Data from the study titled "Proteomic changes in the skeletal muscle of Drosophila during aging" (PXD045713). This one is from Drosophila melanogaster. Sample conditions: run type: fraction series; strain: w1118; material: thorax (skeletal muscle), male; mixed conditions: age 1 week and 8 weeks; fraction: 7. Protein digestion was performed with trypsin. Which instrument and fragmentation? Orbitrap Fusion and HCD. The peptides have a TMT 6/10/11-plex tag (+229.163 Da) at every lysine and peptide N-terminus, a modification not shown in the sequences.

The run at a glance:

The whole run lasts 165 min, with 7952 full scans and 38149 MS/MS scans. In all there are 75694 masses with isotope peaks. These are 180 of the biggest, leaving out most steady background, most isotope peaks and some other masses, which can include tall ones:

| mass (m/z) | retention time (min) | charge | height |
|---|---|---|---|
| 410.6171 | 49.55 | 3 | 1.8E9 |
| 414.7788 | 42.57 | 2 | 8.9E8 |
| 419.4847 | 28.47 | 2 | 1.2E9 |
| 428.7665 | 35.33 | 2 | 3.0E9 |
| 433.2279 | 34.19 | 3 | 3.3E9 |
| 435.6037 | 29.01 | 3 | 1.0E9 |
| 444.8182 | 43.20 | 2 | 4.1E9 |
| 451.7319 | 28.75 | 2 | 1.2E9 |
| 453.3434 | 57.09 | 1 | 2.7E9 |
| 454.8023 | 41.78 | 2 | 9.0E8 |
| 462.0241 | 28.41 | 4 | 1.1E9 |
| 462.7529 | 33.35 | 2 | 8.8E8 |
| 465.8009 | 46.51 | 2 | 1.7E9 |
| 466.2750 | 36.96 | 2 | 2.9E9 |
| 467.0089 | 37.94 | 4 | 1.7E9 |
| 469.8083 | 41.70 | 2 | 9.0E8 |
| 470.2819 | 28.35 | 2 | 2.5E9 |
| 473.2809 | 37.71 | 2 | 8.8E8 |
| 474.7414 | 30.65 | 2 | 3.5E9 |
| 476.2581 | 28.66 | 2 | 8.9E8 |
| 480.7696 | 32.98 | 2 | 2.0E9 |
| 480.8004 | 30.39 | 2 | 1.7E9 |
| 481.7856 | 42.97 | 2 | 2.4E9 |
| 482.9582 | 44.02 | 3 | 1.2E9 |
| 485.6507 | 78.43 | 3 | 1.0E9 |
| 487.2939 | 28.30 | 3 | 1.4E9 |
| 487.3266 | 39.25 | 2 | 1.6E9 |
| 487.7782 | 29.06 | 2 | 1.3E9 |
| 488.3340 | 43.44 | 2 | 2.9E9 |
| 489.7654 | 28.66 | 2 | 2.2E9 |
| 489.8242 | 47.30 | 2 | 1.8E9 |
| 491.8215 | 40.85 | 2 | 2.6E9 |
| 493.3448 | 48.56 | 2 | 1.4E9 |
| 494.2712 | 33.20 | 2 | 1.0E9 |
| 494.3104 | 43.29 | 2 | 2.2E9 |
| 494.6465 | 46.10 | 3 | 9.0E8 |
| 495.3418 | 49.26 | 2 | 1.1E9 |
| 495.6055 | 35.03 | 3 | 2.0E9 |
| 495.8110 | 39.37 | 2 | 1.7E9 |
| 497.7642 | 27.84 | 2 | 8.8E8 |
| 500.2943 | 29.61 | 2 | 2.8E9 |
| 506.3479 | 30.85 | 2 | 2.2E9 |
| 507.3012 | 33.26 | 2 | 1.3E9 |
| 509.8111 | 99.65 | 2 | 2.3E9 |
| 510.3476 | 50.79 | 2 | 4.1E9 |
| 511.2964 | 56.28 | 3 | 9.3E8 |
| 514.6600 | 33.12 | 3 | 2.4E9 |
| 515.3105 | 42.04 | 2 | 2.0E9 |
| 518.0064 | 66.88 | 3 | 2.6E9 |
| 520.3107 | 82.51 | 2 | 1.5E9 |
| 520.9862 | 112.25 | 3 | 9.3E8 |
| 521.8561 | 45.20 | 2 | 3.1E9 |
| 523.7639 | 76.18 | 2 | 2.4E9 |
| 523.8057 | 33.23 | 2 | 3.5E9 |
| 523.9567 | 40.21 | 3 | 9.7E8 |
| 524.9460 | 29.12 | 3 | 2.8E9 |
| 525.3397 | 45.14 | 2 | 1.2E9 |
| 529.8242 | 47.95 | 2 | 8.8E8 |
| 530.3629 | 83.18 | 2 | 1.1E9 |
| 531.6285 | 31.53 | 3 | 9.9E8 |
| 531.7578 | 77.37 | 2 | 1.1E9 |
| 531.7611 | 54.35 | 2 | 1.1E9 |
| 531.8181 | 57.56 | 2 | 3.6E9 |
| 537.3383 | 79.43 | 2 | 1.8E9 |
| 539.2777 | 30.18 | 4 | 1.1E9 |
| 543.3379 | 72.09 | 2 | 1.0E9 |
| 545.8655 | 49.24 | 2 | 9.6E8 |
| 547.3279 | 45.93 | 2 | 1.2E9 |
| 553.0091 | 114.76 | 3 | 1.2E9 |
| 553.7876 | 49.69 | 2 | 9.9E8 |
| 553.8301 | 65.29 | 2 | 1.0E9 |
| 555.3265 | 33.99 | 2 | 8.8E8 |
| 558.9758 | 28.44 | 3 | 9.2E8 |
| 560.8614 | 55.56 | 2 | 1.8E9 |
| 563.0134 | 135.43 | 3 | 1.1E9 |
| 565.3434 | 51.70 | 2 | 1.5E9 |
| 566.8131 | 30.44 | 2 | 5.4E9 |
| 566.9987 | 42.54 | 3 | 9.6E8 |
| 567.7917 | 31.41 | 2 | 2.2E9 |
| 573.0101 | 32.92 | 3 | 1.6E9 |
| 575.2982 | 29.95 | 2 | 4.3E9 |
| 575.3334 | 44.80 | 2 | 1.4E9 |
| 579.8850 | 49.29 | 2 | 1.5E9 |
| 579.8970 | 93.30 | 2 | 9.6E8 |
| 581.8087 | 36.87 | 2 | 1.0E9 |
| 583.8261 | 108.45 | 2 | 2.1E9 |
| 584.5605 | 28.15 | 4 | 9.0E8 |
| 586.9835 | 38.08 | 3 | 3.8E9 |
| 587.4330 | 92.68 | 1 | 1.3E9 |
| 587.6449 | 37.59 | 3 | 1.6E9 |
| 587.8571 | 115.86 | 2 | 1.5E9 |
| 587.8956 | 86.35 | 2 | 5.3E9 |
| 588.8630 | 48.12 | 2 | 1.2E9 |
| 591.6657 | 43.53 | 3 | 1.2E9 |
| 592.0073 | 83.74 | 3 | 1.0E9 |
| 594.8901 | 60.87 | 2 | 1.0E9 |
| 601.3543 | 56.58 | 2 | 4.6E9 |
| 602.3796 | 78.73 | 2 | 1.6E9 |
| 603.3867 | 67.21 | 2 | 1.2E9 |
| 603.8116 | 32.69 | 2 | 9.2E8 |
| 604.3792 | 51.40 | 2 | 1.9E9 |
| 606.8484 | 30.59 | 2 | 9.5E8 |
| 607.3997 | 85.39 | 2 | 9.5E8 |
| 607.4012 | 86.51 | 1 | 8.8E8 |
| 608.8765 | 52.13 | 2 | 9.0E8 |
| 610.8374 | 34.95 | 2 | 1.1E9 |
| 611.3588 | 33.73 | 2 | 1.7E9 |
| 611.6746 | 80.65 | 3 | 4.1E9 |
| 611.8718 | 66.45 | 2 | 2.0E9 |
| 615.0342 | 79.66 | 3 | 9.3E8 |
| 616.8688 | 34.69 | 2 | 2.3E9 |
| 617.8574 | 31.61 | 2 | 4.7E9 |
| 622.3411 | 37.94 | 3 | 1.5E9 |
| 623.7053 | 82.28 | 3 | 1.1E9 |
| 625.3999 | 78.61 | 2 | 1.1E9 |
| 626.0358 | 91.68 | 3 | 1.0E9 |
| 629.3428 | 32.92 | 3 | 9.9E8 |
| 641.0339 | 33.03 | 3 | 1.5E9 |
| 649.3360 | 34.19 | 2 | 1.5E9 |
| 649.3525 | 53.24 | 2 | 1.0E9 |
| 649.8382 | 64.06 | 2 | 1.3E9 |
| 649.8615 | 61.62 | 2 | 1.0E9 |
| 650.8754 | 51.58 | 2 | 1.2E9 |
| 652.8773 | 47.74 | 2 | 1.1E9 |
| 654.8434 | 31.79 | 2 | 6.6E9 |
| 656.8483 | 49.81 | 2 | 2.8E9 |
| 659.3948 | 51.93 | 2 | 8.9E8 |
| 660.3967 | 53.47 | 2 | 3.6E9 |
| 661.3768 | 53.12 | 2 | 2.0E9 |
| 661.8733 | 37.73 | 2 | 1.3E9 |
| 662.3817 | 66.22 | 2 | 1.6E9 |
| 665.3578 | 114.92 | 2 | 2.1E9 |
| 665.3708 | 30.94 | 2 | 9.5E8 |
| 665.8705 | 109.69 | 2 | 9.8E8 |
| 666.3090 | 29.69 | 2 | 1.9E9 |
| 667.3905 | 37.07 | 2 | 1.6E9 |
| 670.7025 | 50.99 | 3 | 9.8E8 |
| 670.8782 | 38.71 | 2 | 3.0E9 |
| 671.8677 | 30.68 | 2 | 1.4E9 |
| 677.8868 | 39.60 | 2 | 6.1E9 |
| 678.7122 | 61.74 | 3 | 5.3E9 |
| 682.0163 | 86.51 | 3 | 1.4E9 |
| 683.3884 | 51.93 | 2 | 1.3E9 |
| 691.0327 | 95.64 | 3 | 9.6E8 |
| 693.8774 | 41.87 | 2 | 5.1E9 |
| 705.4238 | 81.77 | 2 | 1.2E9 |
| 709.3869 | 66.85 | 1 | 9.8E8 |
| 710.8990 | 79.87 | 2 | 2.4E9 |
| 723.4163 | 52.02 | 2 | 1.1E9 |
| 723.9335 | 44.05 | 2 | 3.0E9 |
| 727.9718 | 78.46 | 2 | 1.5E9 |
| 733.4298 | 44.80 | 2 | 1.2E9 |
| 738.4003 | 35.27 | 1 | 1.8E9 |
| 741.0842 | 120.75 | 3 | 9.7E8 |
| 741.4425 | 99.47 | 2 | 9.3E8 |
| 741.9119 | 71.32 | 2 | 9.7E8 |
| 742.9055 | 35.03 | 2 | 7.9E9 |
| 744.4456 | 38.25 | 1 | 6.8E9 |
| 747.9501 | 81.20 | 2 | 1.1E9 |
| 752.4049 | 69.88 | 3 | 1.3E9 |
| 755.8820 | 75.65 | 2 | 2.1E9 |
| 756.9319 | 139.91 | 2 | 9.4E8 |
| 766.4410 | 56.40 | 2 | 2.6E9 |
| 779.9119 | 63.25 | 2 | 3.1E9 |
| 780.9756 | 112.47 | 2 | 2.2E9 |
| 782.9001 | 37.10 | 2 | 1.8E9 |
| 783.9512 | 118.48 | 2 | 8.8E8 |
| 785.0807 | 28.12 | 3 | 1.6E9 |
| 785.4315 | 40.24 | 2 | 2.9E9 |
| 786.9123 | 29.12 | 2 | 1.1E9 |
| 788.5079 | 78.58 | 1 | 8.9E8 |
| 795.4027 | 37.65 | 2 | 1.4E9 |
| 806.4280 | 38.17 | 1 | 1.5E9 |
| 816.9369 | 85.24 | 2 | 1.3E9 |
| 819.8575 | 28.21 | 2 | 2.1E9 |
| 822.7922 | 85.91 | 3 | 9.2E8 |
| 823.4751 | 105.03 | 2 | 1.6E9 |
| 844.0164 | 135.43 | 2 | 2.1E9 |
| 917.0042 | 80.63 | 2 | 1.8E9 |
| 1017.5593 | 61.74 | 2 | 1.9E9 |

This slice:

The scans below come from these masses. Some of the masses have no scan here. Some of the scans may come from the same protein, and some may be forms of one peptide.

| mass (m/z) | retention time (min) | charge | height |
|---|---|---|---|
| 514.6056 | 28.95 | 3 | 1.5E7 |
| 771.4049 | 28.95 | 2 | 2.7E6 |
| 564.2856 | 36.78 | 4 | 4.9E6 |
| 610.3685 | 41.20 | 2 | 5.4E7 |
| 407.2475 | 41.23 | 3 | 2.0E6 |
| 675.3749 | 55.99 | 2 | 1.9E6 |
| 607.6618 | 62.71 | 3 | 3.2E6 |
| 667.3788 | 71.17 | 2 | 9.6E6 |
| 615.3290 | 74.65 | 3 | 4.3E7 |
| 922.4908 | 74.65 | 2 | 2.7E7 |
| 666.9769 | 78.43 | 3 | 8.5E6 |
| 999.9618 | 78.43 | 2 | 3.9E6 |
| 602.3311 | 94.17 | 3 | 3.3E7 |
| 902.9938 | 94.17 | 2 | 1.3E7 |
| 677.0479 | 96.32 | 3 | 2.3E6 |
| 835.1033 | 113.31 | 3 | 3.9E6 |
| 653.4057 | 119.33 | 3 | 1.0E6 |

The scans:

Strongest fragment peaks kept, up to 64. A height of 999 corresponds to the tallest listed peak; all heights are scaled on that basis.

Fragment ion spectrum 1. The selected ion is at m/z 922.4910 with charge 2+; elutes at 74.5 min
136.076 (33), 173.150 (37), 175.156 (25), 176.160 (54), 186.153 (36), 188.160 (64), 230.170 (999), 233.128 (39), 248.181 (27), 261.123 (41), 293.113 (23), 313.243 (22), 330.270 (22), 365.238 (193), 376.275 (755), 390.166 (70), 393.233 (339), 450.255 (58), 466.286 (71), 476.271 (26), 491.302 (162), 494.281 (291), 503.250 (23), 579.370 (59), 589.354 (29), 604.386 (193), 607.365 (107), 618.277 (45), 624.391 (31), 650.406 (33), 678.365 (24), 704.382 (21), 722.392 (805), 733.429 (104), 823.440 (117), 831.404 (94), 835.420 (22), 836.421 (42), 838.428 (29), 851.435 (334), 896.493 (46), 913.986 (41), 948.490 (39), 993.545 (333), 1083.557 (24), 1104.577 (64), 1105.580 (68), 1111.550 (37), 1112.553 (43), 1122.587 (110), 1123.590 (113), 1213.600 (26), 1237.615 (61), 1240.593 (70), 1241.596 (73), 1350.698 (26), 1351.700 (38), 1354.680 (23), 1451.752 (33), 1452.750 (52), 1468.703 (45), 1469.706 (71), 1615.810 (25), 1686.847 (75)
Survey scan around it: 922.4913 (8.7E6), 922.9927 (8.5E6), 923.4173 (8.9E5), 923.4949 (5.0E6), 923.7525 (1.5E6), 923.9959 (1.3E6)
Hits:
1) YTLDEPYELDK (prob. 99%)
Protein: LD27185p (GstO2, Q7K206)
Assigned peaks:
* 376.275 = y1
* 491.302 = y2
* 604.386 = y3
* 733.429 = y4
* 896.493 = y5
* 993.545 = y6
* 1122.587 = y7
* 1237.615 = y8
* 1350.698 = y9
* 1451.752 = y10
* 393.233 = b1
* 494.281 = b2
* 607.365 = b3
* 722.392 = b4
* 851.435 = b5
* 948.490 = b6
* 1111.550 = b7
* 1240.593 = b8
* 1468.703 = b10
* 1104.577 = y7-H2O
* 476.271 = b2-H2O
* 589.354 = b3-H2O
* 704.382 = b4-H2O
* 365.238 = a1
* 466.286 = a2
* 579.370 = a3
* 823.440 = a5
* 1083.557 = a7
* 233.128 = internal PY-CO
* 261.123 = internal PY
* 293.113 = internal YE
* 390.166 = internal EPY
* 503.250 = internal PYEL
* 618.277 = internal PYELD
* 136.076 = imm Y
* 230.170 = intact tag
* 1105.580 = y7-H2O iso1
* 1112.553 = b7 iso1
* 1123.590 = y7 iso1
* 1241.596 = b8 iso1
* 1351.700 = y9 iso1
* 1452.750 = y10 iso1
* 1469.706 = b10 iso1

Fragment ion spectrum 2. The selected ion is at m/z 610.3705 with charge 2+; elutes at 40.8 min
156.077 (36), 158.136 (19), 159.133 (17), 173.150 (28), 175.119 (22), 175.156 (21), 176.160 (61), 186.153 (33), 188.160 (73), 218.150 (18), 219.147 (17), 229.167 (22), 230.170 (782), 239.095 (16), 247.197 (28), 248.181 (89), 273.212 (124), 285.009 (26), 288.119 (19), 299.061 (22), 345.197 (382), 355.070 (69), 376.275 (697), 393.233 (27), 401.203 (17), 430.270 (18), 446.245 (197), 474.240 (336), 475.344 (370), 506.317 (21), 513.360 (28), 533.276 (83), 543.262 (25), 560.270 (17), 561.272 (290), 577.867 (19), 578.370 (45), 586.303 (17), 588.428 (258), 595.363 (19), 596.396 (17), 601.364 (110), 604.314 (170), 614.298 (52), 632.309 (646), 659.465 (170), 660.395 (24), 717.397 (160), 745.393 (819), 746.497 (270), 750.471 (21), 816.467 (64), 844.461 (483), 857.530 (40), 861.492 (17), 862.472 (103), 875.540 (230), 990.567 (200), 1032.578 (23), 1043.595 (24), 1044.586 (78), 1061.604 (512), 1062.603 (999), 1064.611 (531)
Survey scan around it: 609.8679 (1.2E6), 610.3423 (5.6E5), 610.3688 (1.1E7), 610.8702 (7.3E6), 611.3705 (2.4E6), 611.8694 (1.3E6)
Hits:
1) DESALVK (prob. 99%)
Protein: peptidyl-tRNA hydrolase (Dmel\CG14903, Q9VET3)
Assigned peaks:
* 376.275 = y1
* 475.344 = y2
* 588.428 = y3
* 659.465 = y4
* 746.497 = y5
* 875.540 = y6
* 345.197 = b1
* 474.240 = b2
* 561.272 = b3
* 632.309 = b4
* 745.393 = b5
* 844.461 = b6
* 857.530 = y6-H2O
* 543.262 = b3-H2O
* 614.298 = b4-H2O
* 446.245 = a2
* 533.276 = a3
* 604.314 = a4
* 717.397 = a5
* 816.467 = a6
* 601.364 = parent-H2O²⁺
* 288.119 = internal ESA
* 401.203 = internal ESAL
* 230.170 = intact tag

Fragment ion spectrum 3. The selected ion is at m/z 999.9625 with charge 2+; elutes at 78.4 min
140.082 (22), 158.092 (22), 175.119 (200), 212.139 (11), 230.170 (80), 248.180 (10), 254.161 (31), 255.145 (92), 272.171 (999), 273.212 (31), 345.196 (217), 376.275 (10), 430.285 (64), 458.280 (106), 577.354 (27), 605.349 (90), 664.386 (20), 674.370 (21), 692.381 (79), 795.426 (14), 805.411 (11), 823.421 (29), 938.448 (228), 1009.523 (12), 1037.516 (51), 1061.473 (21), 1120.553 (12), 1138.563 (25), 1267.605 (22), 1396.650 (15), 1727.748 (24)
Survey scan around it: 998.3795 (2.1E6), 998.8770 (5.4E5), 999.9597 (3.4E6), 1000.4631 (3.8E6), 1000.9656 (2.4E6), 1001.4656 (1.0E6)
Hits:
1) DIFSMDVTEEESDPR (prob. 99%)
Protein: Succinate--CoA ligase [GDP-forming] subunit beta, mitochondrial (ScsbetaG, Q9V470)
Assigned peaks:
* 175.119 = y1
* 272.171 = y2
* 1061.473 = y9
* 345.196 = b1
* 458.280 = b2
* 605.349 = b3
* 692.381 = b4
* 823.421 = b5
* 938.448 = b6
* 1037.516 = b7
* 1138.563 = b8
* 1267.605 = b9
* 1396.650 = b10
* 1727.748 = b13
* 158.092 = y1-NH3
* 254.161 = y2-H2O
* 255.145 = y2-NH3
* 674.370 = b4-H2O
* 805.411 = b5-H2O
* 1120.553 = b8-H2O
* 430.285 = a2
* 577.354 = a3
* 664.386 = a4
* 795.426 = a5
* 1009.523 = a7
* 230.170 = intact tag

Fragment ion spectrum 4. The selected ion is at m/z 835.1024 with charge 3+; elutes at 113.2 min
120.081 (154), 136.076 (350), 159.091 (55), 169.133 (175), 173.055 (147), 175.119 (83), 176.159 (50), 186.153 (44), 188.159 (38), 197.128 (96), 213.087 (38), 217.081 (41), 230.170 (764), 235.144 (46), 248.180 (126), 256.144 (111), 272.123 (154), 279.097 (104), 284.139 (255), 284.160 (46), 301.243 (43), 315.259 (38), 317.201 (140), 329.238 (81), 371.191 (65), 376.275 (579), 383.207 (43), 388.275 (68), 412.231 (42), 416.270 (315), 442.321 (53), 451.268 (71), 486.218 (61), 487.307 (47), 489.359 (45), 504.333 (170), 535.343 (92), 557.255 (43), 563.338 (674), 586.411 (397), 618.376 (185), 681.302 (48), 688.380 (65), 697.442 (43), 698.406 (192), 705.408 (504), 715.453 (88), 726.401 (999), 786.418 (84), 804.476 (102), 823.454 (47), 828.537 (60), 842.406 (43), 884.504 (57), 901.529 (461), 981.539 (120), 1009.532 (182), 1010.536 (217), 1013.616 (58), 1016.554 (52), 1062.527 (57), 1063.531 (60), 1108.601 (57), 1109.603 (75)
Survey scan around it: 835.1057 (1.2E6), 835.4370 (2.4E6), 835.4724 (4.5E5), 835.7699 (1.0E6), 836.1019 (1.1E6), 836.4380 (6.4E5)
Hits:
1) SVFYPWVYDTDPVSNQK (prob. 99%)
Protein: LP11145p (CG8539, Q8SZR4)
Assigned peaks:
* 376.275 = y1
* 504.333 = y2
* 618.376 = y3
* 705.408 = y4
* 804.476 = y5
* 901.529 = y6
* 451.268 = y6²⁺
* 1016.554 = y7
* 317.201 = b1
* 416.270 = b2
* 563.338 = b3
* 726.401 = b4
* 823.454 = b5
* 1009.532 = b6
* 1108.601 = b7
* 487.307 = y2-NH3
* 688.380 = y4-NH3
* 884.504 = y6-NH3
* 388.275 = a2
* 535.343 = a3
* 698.406 = a4
* 981.539 = a6
* 169.133 = internal PV-CO
* 197.128 = internal PV
* 213.087 = internal DP
* 217.081 = internal DT
* 256.144 = internal PW-CO
* 279.097 = internal YD
* 284.139 = internal PW
* 284.160 = internal PVS
* 383.207 = internal PWV
* 120.081 = imm F
* 136.076 = imm Y
* 159.091 = imm W
* 230.170 = intact tag
* 1010.536 = b6 iso1
* 1109.603 = b7 iso1

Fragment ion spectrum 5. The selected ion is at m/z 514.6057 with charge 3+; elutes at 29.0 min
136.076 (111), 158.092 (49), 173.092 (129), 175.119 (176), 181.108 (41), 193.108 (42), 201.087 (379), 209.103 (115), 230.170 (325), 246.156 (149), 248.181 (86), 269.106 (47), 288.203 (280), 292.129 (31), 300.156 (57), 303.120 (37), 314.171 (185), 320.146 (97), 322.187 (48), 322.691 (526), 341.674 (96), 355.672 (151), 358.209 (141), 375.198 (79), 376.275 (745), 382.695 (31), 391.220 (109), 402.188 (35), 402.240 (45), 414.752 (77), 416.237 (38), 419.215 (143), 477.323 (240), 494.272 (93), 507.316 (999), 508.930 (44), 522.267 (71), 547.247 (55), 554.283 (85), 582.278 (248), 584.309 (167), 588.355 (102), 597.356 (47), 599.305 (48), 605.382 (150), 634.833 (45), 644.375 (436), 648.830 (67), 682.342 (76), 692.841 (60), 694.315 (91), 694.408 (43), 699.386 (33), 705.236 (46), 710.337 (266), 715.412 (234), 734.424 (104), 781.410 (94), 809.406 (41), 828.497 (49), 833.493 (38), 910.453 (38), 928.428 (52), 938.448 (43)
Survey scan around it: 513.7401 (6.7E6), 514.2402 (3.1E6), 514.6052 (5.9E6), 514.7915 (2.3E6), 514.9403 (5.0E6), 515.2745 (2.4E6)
Hits:
1) VERPHFGDEAR (prob. 90%)
Protein: LP04613p (Dmel\CG10877, Q9VDL4)
Assigned peaks:
* 175.119 = y1
* 246.156 = y2
* 375.198 = y3
* 547.247 = y5
* 694.315 = y6
* 928.428 = y8
* 584.309 = b8²⁺
* 648.830 = b9²⁺
* 158.092 = y1-NH3
* 597.356 = b3-NH3
* 694.408 = b4-NH3
* 416.237 = b5-NH3²⁺
* 508.930 = parent-NH3³⁺
* 230.170 = intact tag

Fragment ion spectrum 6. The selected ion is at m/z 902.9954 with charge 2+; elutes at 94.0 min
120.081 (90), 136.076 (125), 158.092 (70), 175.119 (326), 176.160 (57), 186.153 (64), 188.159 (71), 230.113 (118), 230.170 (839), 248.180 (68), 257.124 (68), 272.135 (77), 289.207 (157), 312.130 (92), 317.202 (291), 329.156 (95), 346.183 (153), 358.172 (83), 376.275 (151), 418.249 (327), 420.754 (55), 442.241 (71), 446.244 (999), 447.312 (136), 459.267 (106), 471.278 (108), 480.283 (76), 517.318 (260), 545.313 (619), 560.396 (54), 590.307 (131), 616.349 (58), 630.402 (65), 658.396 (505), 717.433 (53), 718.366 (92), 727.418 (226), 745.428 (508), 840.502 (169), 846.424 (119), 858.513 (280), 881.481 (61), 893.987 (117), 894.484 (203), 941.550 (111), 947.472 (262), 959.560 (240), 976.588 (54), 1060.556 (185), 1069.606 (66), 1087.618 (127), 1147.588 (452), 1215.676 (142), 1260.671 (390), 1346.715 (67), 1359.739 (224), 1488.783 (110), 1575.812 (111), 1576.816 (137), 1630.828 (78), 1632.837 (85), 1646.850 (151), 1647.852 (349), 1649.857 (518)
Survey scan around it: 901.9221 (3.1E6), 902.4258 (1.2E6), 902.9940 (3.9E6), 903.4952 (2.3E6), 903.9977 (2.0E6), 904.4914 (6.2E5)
Hits:
1) SEVLSLTQQMIGNR (prob. 99%)
Protein: Succinate--CoA ligase [GDP-forming] subunit beta, mitochondrial (ScsbetaG, Q9V470)
Assigned peaks:
* 175.119 = y1
* 346.183 = y3
* 459.267 = y4
* 590.307 = y5
* 718.366 = y6
* 846.424 = y7
* 947.472 = y8
* 1060.556 = y9
* 1147.588 = y10
* 1260.671 = y11
* 1359.739 = y12
* 1488.783 = y13
* 317.202 = b1
* 446.244 = b2
* 545.313 = b3
* 658.396 = b4
* 745.428 = b5
* 858.513 = b6
* 959.560 = b7
* 1087.618 = b8
* 1215.676 = b9
* 1346.715 = b10
* 158.092 = y1-NH3
* 272.135 = y2-NH3
* 329.156 = y3-NH3
* 442.241 = y4-NH3
* 727.418 = b5-H2O
* 840.502 = b6-H2O
* 941.550 = b7-H2O
* 1069.606 = b8-H2O
* 289.207 = a1
* 418.249 = a2
* 517.318 = a3
* 630.402 = a4
* 717.433 = a5
* 893.987 = parent-H2O²⁺
* 894.484 = parent-NH3²⁺
* 230.113 = internal TQ
* 257.124 = internal QQ
* 358.172 = internal TQQ
* 230.170 = intact tag

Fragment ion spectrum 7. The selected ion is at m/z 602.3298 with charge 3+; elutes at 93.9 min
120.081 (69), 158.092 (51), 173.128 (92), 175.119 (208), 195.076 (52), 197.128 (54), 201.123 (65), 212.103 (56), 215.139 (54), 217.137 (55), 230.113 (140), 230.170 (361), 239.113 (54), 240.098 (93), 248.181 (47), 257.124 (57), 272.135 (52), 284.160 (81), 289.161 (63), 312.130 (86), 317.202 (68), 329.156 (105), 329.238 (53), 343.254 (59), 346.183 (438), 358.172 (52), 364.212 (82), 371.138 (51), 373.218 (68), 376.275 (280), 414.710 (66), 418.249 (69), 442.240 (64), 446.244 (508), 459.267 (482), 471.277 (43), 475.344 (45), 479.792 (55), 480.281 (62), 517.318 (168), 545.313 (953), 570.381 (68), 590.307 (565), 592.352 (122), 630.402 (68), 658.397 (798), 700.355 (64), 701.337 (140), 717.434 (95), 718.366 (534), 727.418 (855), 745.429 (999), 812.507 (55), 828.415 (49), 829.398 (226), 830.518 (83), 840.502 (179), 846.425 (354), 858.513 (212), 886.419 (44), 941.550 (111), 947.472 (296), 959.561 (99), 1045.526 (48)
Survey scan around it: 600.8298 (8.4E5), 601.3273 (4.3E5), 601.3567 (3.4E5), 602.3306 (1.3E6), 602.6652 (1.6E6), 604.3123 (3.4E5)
Same neutral mass as scan 6, at another charge and at about the same time. Recurring here: scan 6's b7, y1, y3, y4, y5, y6, y7 and y8.
Hits:
1) SEVLSLTQQMIGNR (prob. 99%)
Protein: Succinate--CoA ligase [GDP-forming] subunit beta, mitochondrial (ScsbetaG, Q9V470)
Assigned peaks:
* 175.119 = y1
* 289.161 = y2
* 346.183 = y3
* 459.267 = y4
* 590.307 = y5
* 718.366 = y6
* 846.425 = y7
* 947.472 = y8
* 317.202 = b1
* 446.244 = b2
* 545.313 = b3
* 658.397 = b4
* 745.429 = b5
* 858.513 = b6
* 959.561 = b7
* 158.092 = y1-NH3
* 272.135 = y2-NH3
* 329.156 = y3-NH3
* 442.240 = y4-NH3
* 701.337 = y6-NH3
* 829.398 = y7-NH3
* 727.418 = b5-H2O
* 840.502 = b6-H2O
* 941.550 = b7-H2O
* 418.249 = a2
* 517.318 = a3
* 630.402 = a4
* 717.434 = a5
* 830.518 = a6
* 173.128 = internal LS-CO
* 197.128 = internal LT-H2O
* 201.123 = internal LS
* 212.103 = internal TQ-H2O
* 215.139 = internal LT
* 230.113 = internal TQ
* 257.124 = internal QQ
* 358.172 = internal TQQ
* 230.170 = intact tag

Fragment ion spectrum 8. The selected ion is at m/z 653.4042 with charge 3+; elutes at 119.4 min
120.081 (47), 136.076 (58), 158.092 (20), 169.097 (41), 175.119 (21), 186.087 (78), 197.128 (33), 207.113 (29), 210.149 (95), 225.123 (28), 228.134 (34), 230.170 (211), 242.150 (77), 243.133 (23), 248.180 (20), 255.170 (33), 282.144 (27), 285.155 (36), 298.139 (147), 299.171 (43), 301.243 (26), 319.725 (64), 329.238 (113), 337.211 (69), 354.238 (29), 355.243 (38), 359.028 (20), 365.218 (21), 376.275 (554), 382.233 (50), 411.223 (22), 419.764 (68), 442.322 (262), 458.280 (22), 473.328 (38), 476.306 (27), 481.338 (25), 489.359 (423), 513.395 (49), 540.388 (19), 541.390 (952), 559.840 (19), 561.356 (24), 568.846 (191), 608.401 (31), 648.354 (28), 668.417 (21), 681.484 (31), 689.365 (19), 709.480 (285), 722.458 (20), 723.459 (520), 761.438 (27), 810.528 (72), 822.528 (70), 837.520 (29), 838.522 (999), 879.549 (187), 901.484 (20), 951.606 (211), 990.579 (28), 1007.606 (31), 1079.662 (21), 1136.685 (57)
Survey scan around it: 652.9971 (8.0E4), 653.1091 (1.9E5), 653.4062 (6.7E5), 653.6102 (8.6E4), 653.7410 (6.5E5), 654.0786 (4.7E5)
Hits:
1) VIVPAELQGVAYIK (prob. 90%)
Protein: Mediator of RNA polymerase II transcription subunit 17 (MED17, Q9VEC1)
Assigned peaks:
* 376.275 = y1
* 489.359 = y2
* 723.459 = y4
* 822.528 = y5
* 879.549 = y6
* 1007.606 = y7
* 329.238 = b1
* 442.322 = b2
* 541.390 = b3
* 709.480 = b5
* 838.522 = b6
* 951.606 = b7
* 1079.662 = b8
* 1136.685 = b9
* 990.579 = y7-NH3
* 301.243 = a1
* 513.395 = a3
* 681.484 = a5
* 810.528 = a6
* 158.092 = internal QG-CO
* 169.097 = internal PA
* 186.087 = internal QG
* 197.128 = internal VP
* 225.123 = internal EL-H2O
* 228.134 = internal GVA
* 242.150 = internal LQ
* 243.133 = internal EL
* 285.155 = internal QGV
* 298.139 = internal PAE
* 299.171 = internal LQG
* 411.223 = internal PAEL
* 136.076 = imm Y
* 230.170 = intact tag

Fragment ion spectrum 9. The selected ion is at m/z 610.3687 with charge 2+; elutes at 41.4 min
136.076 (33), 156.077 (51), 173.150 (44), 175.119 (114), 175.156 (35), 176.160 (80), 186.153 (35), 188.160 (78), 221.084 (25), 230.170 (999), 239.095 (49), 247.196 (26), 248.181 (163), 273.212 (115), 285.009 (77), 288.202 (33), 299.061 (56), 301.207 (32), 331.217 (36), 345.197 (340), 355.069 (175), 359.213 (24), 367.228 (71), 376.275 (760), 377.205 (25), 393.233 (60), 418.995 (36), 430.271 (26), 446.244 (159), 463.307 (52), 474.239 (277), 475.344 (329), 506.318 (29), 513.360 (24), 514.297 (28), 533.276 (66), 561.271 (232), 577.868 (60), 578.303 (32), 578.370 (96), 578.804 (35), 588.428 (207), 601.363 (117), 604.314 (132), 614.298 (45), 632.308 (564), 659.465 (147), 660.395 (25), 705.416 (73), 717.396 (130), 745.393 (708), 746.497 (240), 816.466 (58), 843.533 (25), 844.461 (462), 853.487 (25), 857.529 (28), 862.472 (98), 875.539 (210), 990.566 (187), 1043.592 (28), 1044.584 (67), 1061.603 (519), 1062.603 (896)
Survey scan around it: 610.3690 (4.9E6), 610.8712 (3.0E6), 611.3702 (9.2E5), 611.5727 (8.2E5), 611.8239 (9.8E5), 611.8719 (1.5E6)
Same precursor as scan 2. Recurring here: scan 2's b5, b6, y1, y2, y3, y4, y5 and y6.
Hits:
1) DESALVK (prob. 99%)
Protein: peptidyl-tRNA hydrolase (Dmel\CG14903, Q9VET3)
Assigned peaks:
* 376.275 = y1
* 475.344 = y2
* 588.428 = y3
* 659.465 = y4
* 746.497 = y5
* 875.539 = y6
* 345.197 = b1
* 474.239 = b2
* 561.271 = b3
* 632.308 = b4
* 745.393 = b5
* 844.461 = b6
* 857.529 = y6-H2O
* 614.298 = b4-H2O
* 446.244 = a2
* 533.276 = a3
* 604.314 = a4
* 717.396 = a5
* 816.466 = a6
* 601.363 = parent-H2O²⁺
* 230.170 = intact tag

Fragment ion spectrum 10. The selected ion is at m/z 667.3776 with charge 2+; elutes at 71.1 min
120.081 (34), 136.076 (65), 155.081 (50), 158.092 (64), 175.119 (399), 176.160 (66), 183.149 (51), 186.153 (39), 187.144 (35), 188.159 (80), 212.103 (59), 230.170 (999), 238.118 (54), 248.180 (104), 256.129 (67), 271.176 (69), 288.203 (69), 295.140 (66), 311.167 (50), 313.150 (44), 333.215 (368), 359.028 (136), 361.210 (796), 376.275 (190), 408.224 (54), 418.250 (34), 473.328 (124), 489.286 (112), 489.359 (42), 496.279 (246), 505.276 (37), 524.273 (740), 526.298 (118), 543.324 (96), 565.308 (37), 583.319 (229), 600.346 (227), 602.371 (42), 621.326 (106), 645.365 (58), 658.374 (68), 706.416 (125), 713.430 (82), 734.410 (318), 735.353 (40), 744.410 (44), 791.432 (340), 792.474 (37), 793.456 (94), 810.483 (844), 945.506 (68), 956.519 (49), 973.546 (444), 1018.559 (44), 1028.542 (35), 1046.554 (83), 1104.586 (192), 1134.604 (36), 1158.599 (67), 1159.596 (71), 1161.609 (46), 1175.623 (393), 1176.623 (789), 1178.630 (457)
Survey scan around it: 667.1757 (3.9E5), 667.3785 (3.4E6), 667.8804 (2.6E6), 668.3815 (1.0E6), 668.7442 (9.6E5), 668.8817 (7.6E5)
Hits:
1) MYPIGPGTLR (prob. 99%)
Protein: Probable cytochrome P450 12e1, mitochondrial (Cyp12e1, Q9VGZ0)
Assigned peaks:
* 175.119 = y1
* 288.203 = y2
* 543.324 = y5
* 600.346 = y6
* 713.430 = y7
* 810.483 = y8
* 973.546 = y9
* 361.210 = b1
* 524.273 = b2
* 621.326 = b3
* 734.410 = b4
* 791.432 = b5
* 945.506 = b7
* 1046.554 = b8
* 158.092 = y1-NH3
* 271.176 = y2-NH3
* 526.298 = y5-NH3
* 583.319 = y6-NH3
* 792.474 = y8-H2O
* 793.456 = y8-NH3
* 956.519 = y9-NH3
* 1028.542 = b8-H2O
* 333.215 = a1
* 496.279 = a2
* 706.416 = a4
* 1018.559 = a8
* 658.374 = parent-H2O²⁺
* 155.081 = internal GP
* 212.103 = internal GPG
* 238.118 = internal PGT-H2O
* 256.129 = internal PGT
* 313.150 = internal GPGT
* 136.076 = imm Y
* 230.170 = intact tag

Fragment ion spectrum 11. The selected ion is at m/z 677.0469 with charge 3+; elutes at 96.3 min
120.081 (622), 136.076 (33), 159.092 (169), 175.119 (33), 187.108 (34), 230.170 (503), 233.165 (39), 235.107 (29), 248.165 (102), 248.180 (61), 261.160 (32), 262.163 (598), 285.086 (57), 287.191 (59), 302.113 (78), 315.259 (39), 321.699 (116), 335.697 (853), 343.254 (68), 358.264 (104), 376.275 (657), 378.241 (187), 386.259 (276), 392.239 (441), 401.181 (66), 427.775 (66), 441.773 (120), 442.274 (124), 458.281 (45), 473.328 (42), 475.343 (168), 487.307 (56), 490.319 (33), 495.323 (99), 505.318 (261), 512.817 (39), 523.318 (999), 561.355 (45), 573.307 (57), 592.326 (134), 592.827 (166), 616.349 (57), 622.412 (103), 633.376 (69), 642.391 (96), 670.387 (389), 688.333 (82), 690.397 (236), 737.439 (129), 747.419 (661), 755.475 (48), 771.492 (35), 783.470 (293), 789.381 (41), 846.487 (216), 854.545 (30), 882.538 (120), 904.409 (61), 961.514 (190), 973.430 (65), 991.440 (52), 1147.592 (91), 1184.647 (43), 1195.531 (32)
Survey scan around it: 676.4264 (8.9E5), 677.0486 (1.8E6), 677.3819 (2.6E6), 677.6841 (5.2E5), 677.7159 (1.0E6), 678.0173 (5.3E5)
Hits:
1) GVHFLVWDVGGQEK (prob. 99%)
Protein: ADP-ribosylation factor-like protein 11 (Arl4, H9XVM3)
Assigned peaks:
* 376.275 = y1
* 505.318 = y2
* 633.376 = y3
* 690.397 = y4
* 747.419 = y5
* 846.487 = y6
* 961.514 = y7
* 1147.592 = y8
* 287.191 = b1
* 386.259 = b2
* 523.318 = b3
* 262.163 = b3²⁺
* 670.387 = b4
* 335.697 = b4²⁺
* 783.470 = b5
* 392.239 = b5²⁺
* 882.538 = b6
* 441.773 = b6²⁺
* 592.326 = b8²⁺
* 487.307 = y2-H2O
* 616.349 = y3-NH3
* 358.264 = a2
* 495.323 = a3
* 642.391 = a4
* 755.475 = a5
* 854.545 = a6
* 233.165 = internal FL-CO
* 261.160 = internal FL
* 302.113 = internal WD
* 401.181 = internal VWD
* 120.081 = imm F
* 159.092 = imm W
* 230.170 = intact tag
* 442.274 = b6²⁺ iso1
* 592.827 = b8²⁺ iso1
Likely also present: IDDDTDSFGVDFVK, charge 3, m/z 677.68; its peaks: b2 458.281, y2 475.343, b3 573.307, y3 622.412, b4 688.333, y4 737.439, b5 789.381, b6 904.409, b7 991.440, b9 1195.531

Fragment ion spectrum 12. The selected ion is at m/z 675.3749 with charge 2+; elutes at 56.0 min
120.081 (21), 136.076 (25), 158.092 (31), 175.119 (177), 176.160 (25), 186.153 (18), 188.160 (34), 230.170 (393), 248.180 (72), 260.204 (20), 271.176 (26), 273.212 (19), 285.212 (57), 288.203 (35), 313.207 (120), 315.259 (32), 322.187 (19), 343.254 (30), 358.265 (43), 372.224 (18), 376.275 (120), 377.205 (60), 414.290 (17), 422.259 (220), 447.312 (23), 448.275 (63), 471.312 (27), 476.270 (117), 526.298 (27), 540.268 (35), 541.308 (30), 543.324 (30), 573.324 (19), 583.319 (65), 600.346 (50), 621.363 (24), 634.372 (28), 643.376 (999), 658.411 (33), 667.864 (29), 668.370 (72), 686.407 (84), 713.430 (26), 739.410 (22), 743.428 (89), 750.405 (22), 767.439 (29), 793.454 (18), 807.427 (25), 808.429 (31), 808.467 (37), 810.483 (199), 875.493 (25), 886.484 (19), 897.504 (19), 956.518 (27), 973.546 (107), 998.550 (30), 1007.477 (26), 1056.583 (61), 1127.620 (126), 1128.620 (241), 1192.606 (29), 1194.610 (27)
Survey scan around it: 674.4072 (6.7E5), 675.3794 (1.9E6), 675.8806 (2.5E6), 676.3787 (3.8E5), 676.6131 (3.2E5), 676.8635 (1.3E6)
Compared with scan 10, the neutral mass is about 15.99 Da heavier. Recurring here: that scan's y1, y2, y5, y6, y7, y8 and y9. Moved by the same mass: that scan's b1 to 377.205, b2 to 540.268, b4 to 750.405, b5 to 807.427.
Hits:
1) M(ox)YPIGPGTLR (prob. 99%)
Protein: Probable cytochrome P450 12e1, mitochondrial (Cyp12e1, Q9VGZ0)
Assigned peaks:
* 175.119 = y1
* 288.203 = y2
* 543.324 = y5
* 600.346 = y6
* 713.430 = y7
* 810.483 = y8
* 973.546 = y9
* 377.205 = b1
* 540.268 = b2
* 750.405 = b4
* 807.427 = b5
* 158.092 = y1-NH3
* 271.176 = y2-NH3
* 372.224 = y3-NH3
* 526.298 = y5-NH3
* 583.319 = y6-NH3
* 793.454 = y8-NH3
* 956.518 = y9-NH3
* 476.270 = b2-CH4SO
* 573.324 = b3-CH4SO
* 686.407 = b4-CH4SO
* 743.428 = b5-CH4SO
* 897.504 = b7-CH4SO
* 998.550 = b8-CH4SO
* 643.376 = parent-CH4SO²⁺
* 136.076 = imm Y
* 230.170 = intact tag

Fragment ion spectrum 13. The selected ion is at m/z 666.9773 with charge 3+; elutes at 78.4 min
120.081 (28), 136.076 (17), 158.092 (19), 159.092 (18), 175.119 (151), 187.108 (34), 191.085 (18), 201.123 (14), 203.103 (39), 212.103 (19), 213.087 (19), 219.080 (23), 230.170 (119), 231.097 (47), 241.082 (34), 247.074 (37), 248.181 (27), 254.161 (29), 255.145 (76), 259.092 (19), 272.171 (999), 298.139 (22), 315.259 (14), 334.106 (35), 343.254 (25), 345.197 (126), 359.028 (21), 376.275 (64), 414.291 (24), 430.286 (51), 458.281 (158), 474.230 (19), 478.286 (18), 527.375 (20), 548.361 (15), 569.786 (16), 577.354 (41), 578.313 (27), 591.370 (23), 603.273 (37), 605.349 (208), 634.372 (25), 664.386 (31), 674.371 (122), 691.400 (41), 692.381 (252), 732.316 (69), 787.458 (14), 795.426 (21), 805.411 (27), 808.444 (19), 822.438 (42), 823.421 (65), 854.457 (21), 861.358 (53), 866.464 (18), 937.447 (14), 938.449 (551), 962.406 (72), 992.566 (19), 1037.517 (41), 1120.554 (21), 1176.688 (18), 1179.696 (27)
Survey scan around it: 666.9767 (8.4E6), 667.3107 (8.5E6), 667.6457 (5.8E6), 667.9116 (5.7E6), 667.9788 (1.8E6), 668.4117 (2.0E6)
Same neutral mass as scan 3, in a different charge state and at about the same time. Recurring here: that scan's b2, b3, b4, b5, b6, b7, y1 and y2.
Hits:
1) DIFSMDVTEEESDPR (prob. 99%)
Protein: Succinate--CoA ligase [GDP-forming] subunit beta, mitochondrial (ScsbetaG, Q9V470)
Assigned peaks:
* 175.119 = y1
* 272.171 = y2
* 474.230 = y4
* 603.273 = y5
* 732.316 = y6
* 861.358 = y7
* 962.406 = y8
* 345.197 = b1
* 458.281 = b2
* 605.349 = b3
* 692.381 = b4
* 823.421 = b5
* 938.449 = b6
* 1037.517 = b7
* 158.092 = y1-NH3
* 254.161 = y2-H2O
* 255.145 = y2-NH3
* 674.371 = b4-H2O
* 805.411 = b5-H2O
* 1120.554 = b8-H2O
* 430.286 = a2
* 577.354 = a3
* 664.386 = a4
* 795.426 = a5
* 191.085 = internal SM-CO
* 201.123 = internal VT
* 203.103 = internal TE-CO
* 213.087 = internal DP
* 219.080 = internal SM
* 231.097 = internal TE
* 241.082 = internal EE-H2O
* 247.074 = internal MD
* 259.092 = internal EE
* 334.106 = internal SMD
* 120.081 = imm F
* 230.170 = intact tag
Likely also present: GQYLMPNIGYGSNK, charge 3, m/z 667.36; its peaks: y1 376.275, b3 578.313, y4 634.372, b4 691.400, b5 822.438, y6 854.457

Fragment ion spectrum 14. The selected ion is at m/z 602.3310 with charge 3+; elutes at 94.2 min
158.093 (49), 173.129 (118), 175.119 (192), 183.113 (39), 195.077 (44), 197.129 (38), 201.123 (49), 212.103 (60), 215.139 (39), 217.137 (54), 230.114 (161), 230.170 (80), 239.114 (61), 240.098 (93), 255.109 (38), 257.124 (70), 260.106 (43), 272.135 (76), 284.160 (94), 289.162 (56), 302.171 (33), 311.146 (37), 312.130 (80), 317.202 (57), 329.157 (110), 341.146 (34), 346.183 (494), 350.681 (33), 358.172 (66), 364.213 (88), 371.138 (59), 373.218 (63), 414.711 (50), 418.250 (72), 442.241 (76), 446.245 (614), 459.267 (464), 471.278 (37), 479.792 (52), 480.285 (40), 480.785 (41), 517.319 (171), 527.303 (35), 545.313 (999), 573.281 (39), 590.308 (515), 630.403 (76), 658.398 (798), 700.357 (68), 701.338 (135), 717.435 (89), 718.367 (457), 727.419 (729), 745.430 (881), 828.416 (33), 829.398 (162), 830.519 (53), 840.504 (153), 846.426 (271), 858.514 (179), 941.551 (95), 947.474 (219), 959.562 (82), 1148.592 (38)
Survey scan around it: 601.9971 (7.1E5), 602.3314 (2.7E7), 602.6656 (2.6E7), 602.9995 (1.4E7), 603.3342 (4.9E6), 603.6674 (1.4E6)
Same precursor as scan 7 and at about the same time. The peaks in common include scan 7's y1, y2, y3, y4, y5, y6, y7 and y8.
Hits:
1) SEVLSLTQQMIGNR (prob. 99%)
Protein: Succinate--CoA ligase [GDP-forming] subunit beta, mitochondrial (ScsbetaG, Q9V470)
Assigned peaks:
* 175.119 = y1
* 289.162 = y2
* 346.183 = y3
* 459.267 = y4
* 590.308 = y5
* 718.367 = y6
* 846.426 = y7
* 947.474 = y8
* 317.202 = b1
* 446.245 = b2
* 545.313 = b3
* 658.398 = b4
* 745.430 = b5
* 858.514 = b6
* 959.562 = b7
* 158.093 = y1-NH3
* 272.135 = y2-NH3
* 329.157 = y3-NH3
* 442.241 = y4-NH3
* 573.281 = y5-NH3
* 701.338 = y6-NH3
* 829.398 = y7-NH3
* 527.303 = b3-H2O
* 727.419 = b5-H2O
* 840.504 = b6-H2O
* 941.551 = b7-H2O
* 418.250 = a2
* 517.319 = a3
* 630.403 = a4
* 717.435 = a5
* 830.519 = a6
* 173.129 = internal LS-CO
* 183.113 = internal LS-H2O
* 197.129 = internal LT-H2O
* 201.123 = internal LS
* 212.103 = internal TQ-H2O
* 215.139 = internal LT
* 230.114 = internal TQ
* 257.124 = internal QQ
* 260.106 = internal QM
* 284.160 = internal SLT-H2O
* 302.171 = internal SLT
* 358.172 = internal TQQ
* 230.170 = intact tag

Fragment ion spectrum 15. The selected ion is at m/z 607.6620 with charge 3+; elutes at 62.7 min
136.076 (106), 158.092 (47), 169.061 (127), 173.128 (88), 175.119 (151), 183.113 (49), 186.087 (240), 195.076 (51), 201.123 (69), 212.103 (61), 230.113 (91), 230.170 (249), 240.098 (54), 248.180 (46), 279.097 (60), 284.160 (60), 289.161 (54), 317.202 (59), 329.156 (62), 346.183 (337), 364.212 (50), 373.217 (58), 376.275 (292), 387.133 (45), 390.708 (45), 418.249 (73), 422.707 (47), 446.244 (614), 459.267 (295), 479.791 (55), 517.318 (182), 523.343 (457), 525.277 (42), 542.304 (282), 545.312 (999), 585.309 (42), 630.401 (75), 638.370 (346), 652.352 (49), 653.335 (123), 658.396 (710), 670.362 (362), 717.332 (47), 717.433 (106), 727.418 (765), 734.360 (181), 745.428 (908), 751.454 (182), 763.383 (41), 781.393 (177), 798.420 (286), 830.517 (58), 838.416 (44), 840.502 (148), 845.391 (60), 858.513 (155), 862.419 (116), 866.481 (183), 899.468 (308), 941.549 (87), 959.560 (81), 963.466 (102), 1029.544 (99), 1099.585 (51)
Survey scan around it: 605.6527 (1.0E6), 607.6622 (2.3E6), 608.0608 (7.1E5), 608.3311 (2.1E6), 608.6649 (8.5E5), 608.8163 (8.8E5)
Relative to scan 6, this peptide measures about 15.99 Da heavier. Recurring here: that scan's b3, b4, b5, b6, b7, y1, y3 and y4. Moved by the same mass: scan 6's y6 to 734.360, y7 to 862.419, y8 to 963.466.
Hits:
1) SEVLSLTQQM(ox)IGNR (prob. 99%)
Protein: Succinate--CoA ligase [GDP-forming] subunit beta, mitochondrial (ScsbetaG, Q9V470)
Assigned peaks:
* 175.119 = y1
* 289.161 = y2
* 346.183 = y3
* 459.267 = y4
* 734.360 = y6
* 862.419 = y7
* 963.466 = y8
* 317.202 = b1
* 446.244 = b2
* 545.312 = b3
* 658.396 = b4
* 745.428 = b5
* 858.513 = b6
* 959.560 = b7
* 158.092 = y1-NH3
* 329.156 = y3-NH3
* 542.304 = y5-CH4SO
* 670.362 = y6-CH4SO
* 717.332 = y6-NH3
* 798.420 = y7-CH4SO
* 845.391 = y7-NH3
* 899.468 = y8-CH4SO
* 1099.585 = y10-CH4SO
* 727.418 = b5-H2O
* 840.502 = b6-H2O
* 941.549 = b7-H2O
* 418.249 = a2
* 517.318 = a3
* 630.401 = a4
* 717.433 = a5
* 830.517 = a6
* 173.128 = internal LS-CO
* 183.113 = internal LS-H2O
* 201.123 = internal LS
* 212.103 = internal TQ-H2O
* 230.113 = internal TQ
* 230.170 = intact tag

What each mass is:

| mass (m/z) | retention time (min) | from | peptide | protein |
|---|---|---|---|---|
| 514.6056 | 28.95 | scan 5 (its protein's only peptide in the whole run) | VERPHFGDEAR | LP04613p (Q9VDL4) (rests on one peptide) |
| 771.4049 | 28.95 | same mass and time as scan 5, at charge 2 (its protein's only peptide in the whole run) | VERPHFGDEAR | LP04613p (Q9VDL4) (rests on one peptide) |
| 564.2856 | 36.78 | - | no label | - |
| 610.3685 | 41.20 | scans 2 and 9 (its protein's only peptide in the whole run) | DESALVK | peptidyl-tRNA hydrolase (Q9VET3) (rests on one peptide) |
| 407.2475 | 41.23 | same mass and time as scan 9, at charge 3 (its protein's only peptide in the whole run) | DESALVK | peptidyl-tRNA hydrolase (Q9VET3) (rests on one peptide) |
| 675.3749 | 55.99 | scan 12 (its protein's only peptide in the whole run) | M(ox)YPIGPGTLR | Cyp12e1 (rests on one peptide) |
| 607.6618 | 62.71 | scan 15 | SEVLSLTQQM(ox)IGNR | ScsbetaG |
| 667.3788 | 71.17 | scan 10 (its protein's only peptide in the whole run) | MYPIGPGTLR | Cyp12e1 (rests on one peptide) |
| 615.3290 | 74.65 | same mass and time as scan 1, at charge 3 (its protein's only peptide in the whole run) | YTLDEPYELDK | GstO2 (rests on one peptide) |
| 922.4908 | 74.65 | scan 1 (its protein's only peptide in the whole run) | YTLDEPYELDK | GstO2 (rests on one peptide) |
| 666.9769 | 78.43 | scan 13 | DIFSMDVTEEESDPR | ScsbetaG |
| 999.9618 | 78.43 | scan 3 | DIFSMDVTEEESDPR | ScsbetaG |
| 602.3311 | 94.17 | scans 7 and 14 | SEVLSLTQQMIGNR | ScsbetaG |
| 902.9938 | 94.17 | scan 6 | SEVLSLTQQMIGNR | ScsbetaG |
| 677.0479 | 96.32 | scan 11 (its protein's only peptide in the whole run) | GVHFLVWDVGGQEK | Arl4 (rests on one peptide) |
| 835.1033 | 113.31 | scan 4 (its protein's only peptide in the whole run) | SVFYPWVYDTDPVSNQK | LP11145p (Q8SZR4) (rests on one peptide) |
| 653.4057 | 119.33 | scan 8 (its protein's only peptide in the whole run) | VIVPAELQGVAYIK | MED17 (rests on one peptide) |

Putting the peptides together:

- Scans 3, 6, 7, 13, 14 and 15: 2 peptides of Succinate--CoA ligase [GDP-forming] subunit beta, mitochondrial (ScsbetaG, Q9V470). These scans cover residues 96-109 and 257-271 of its 416 residues.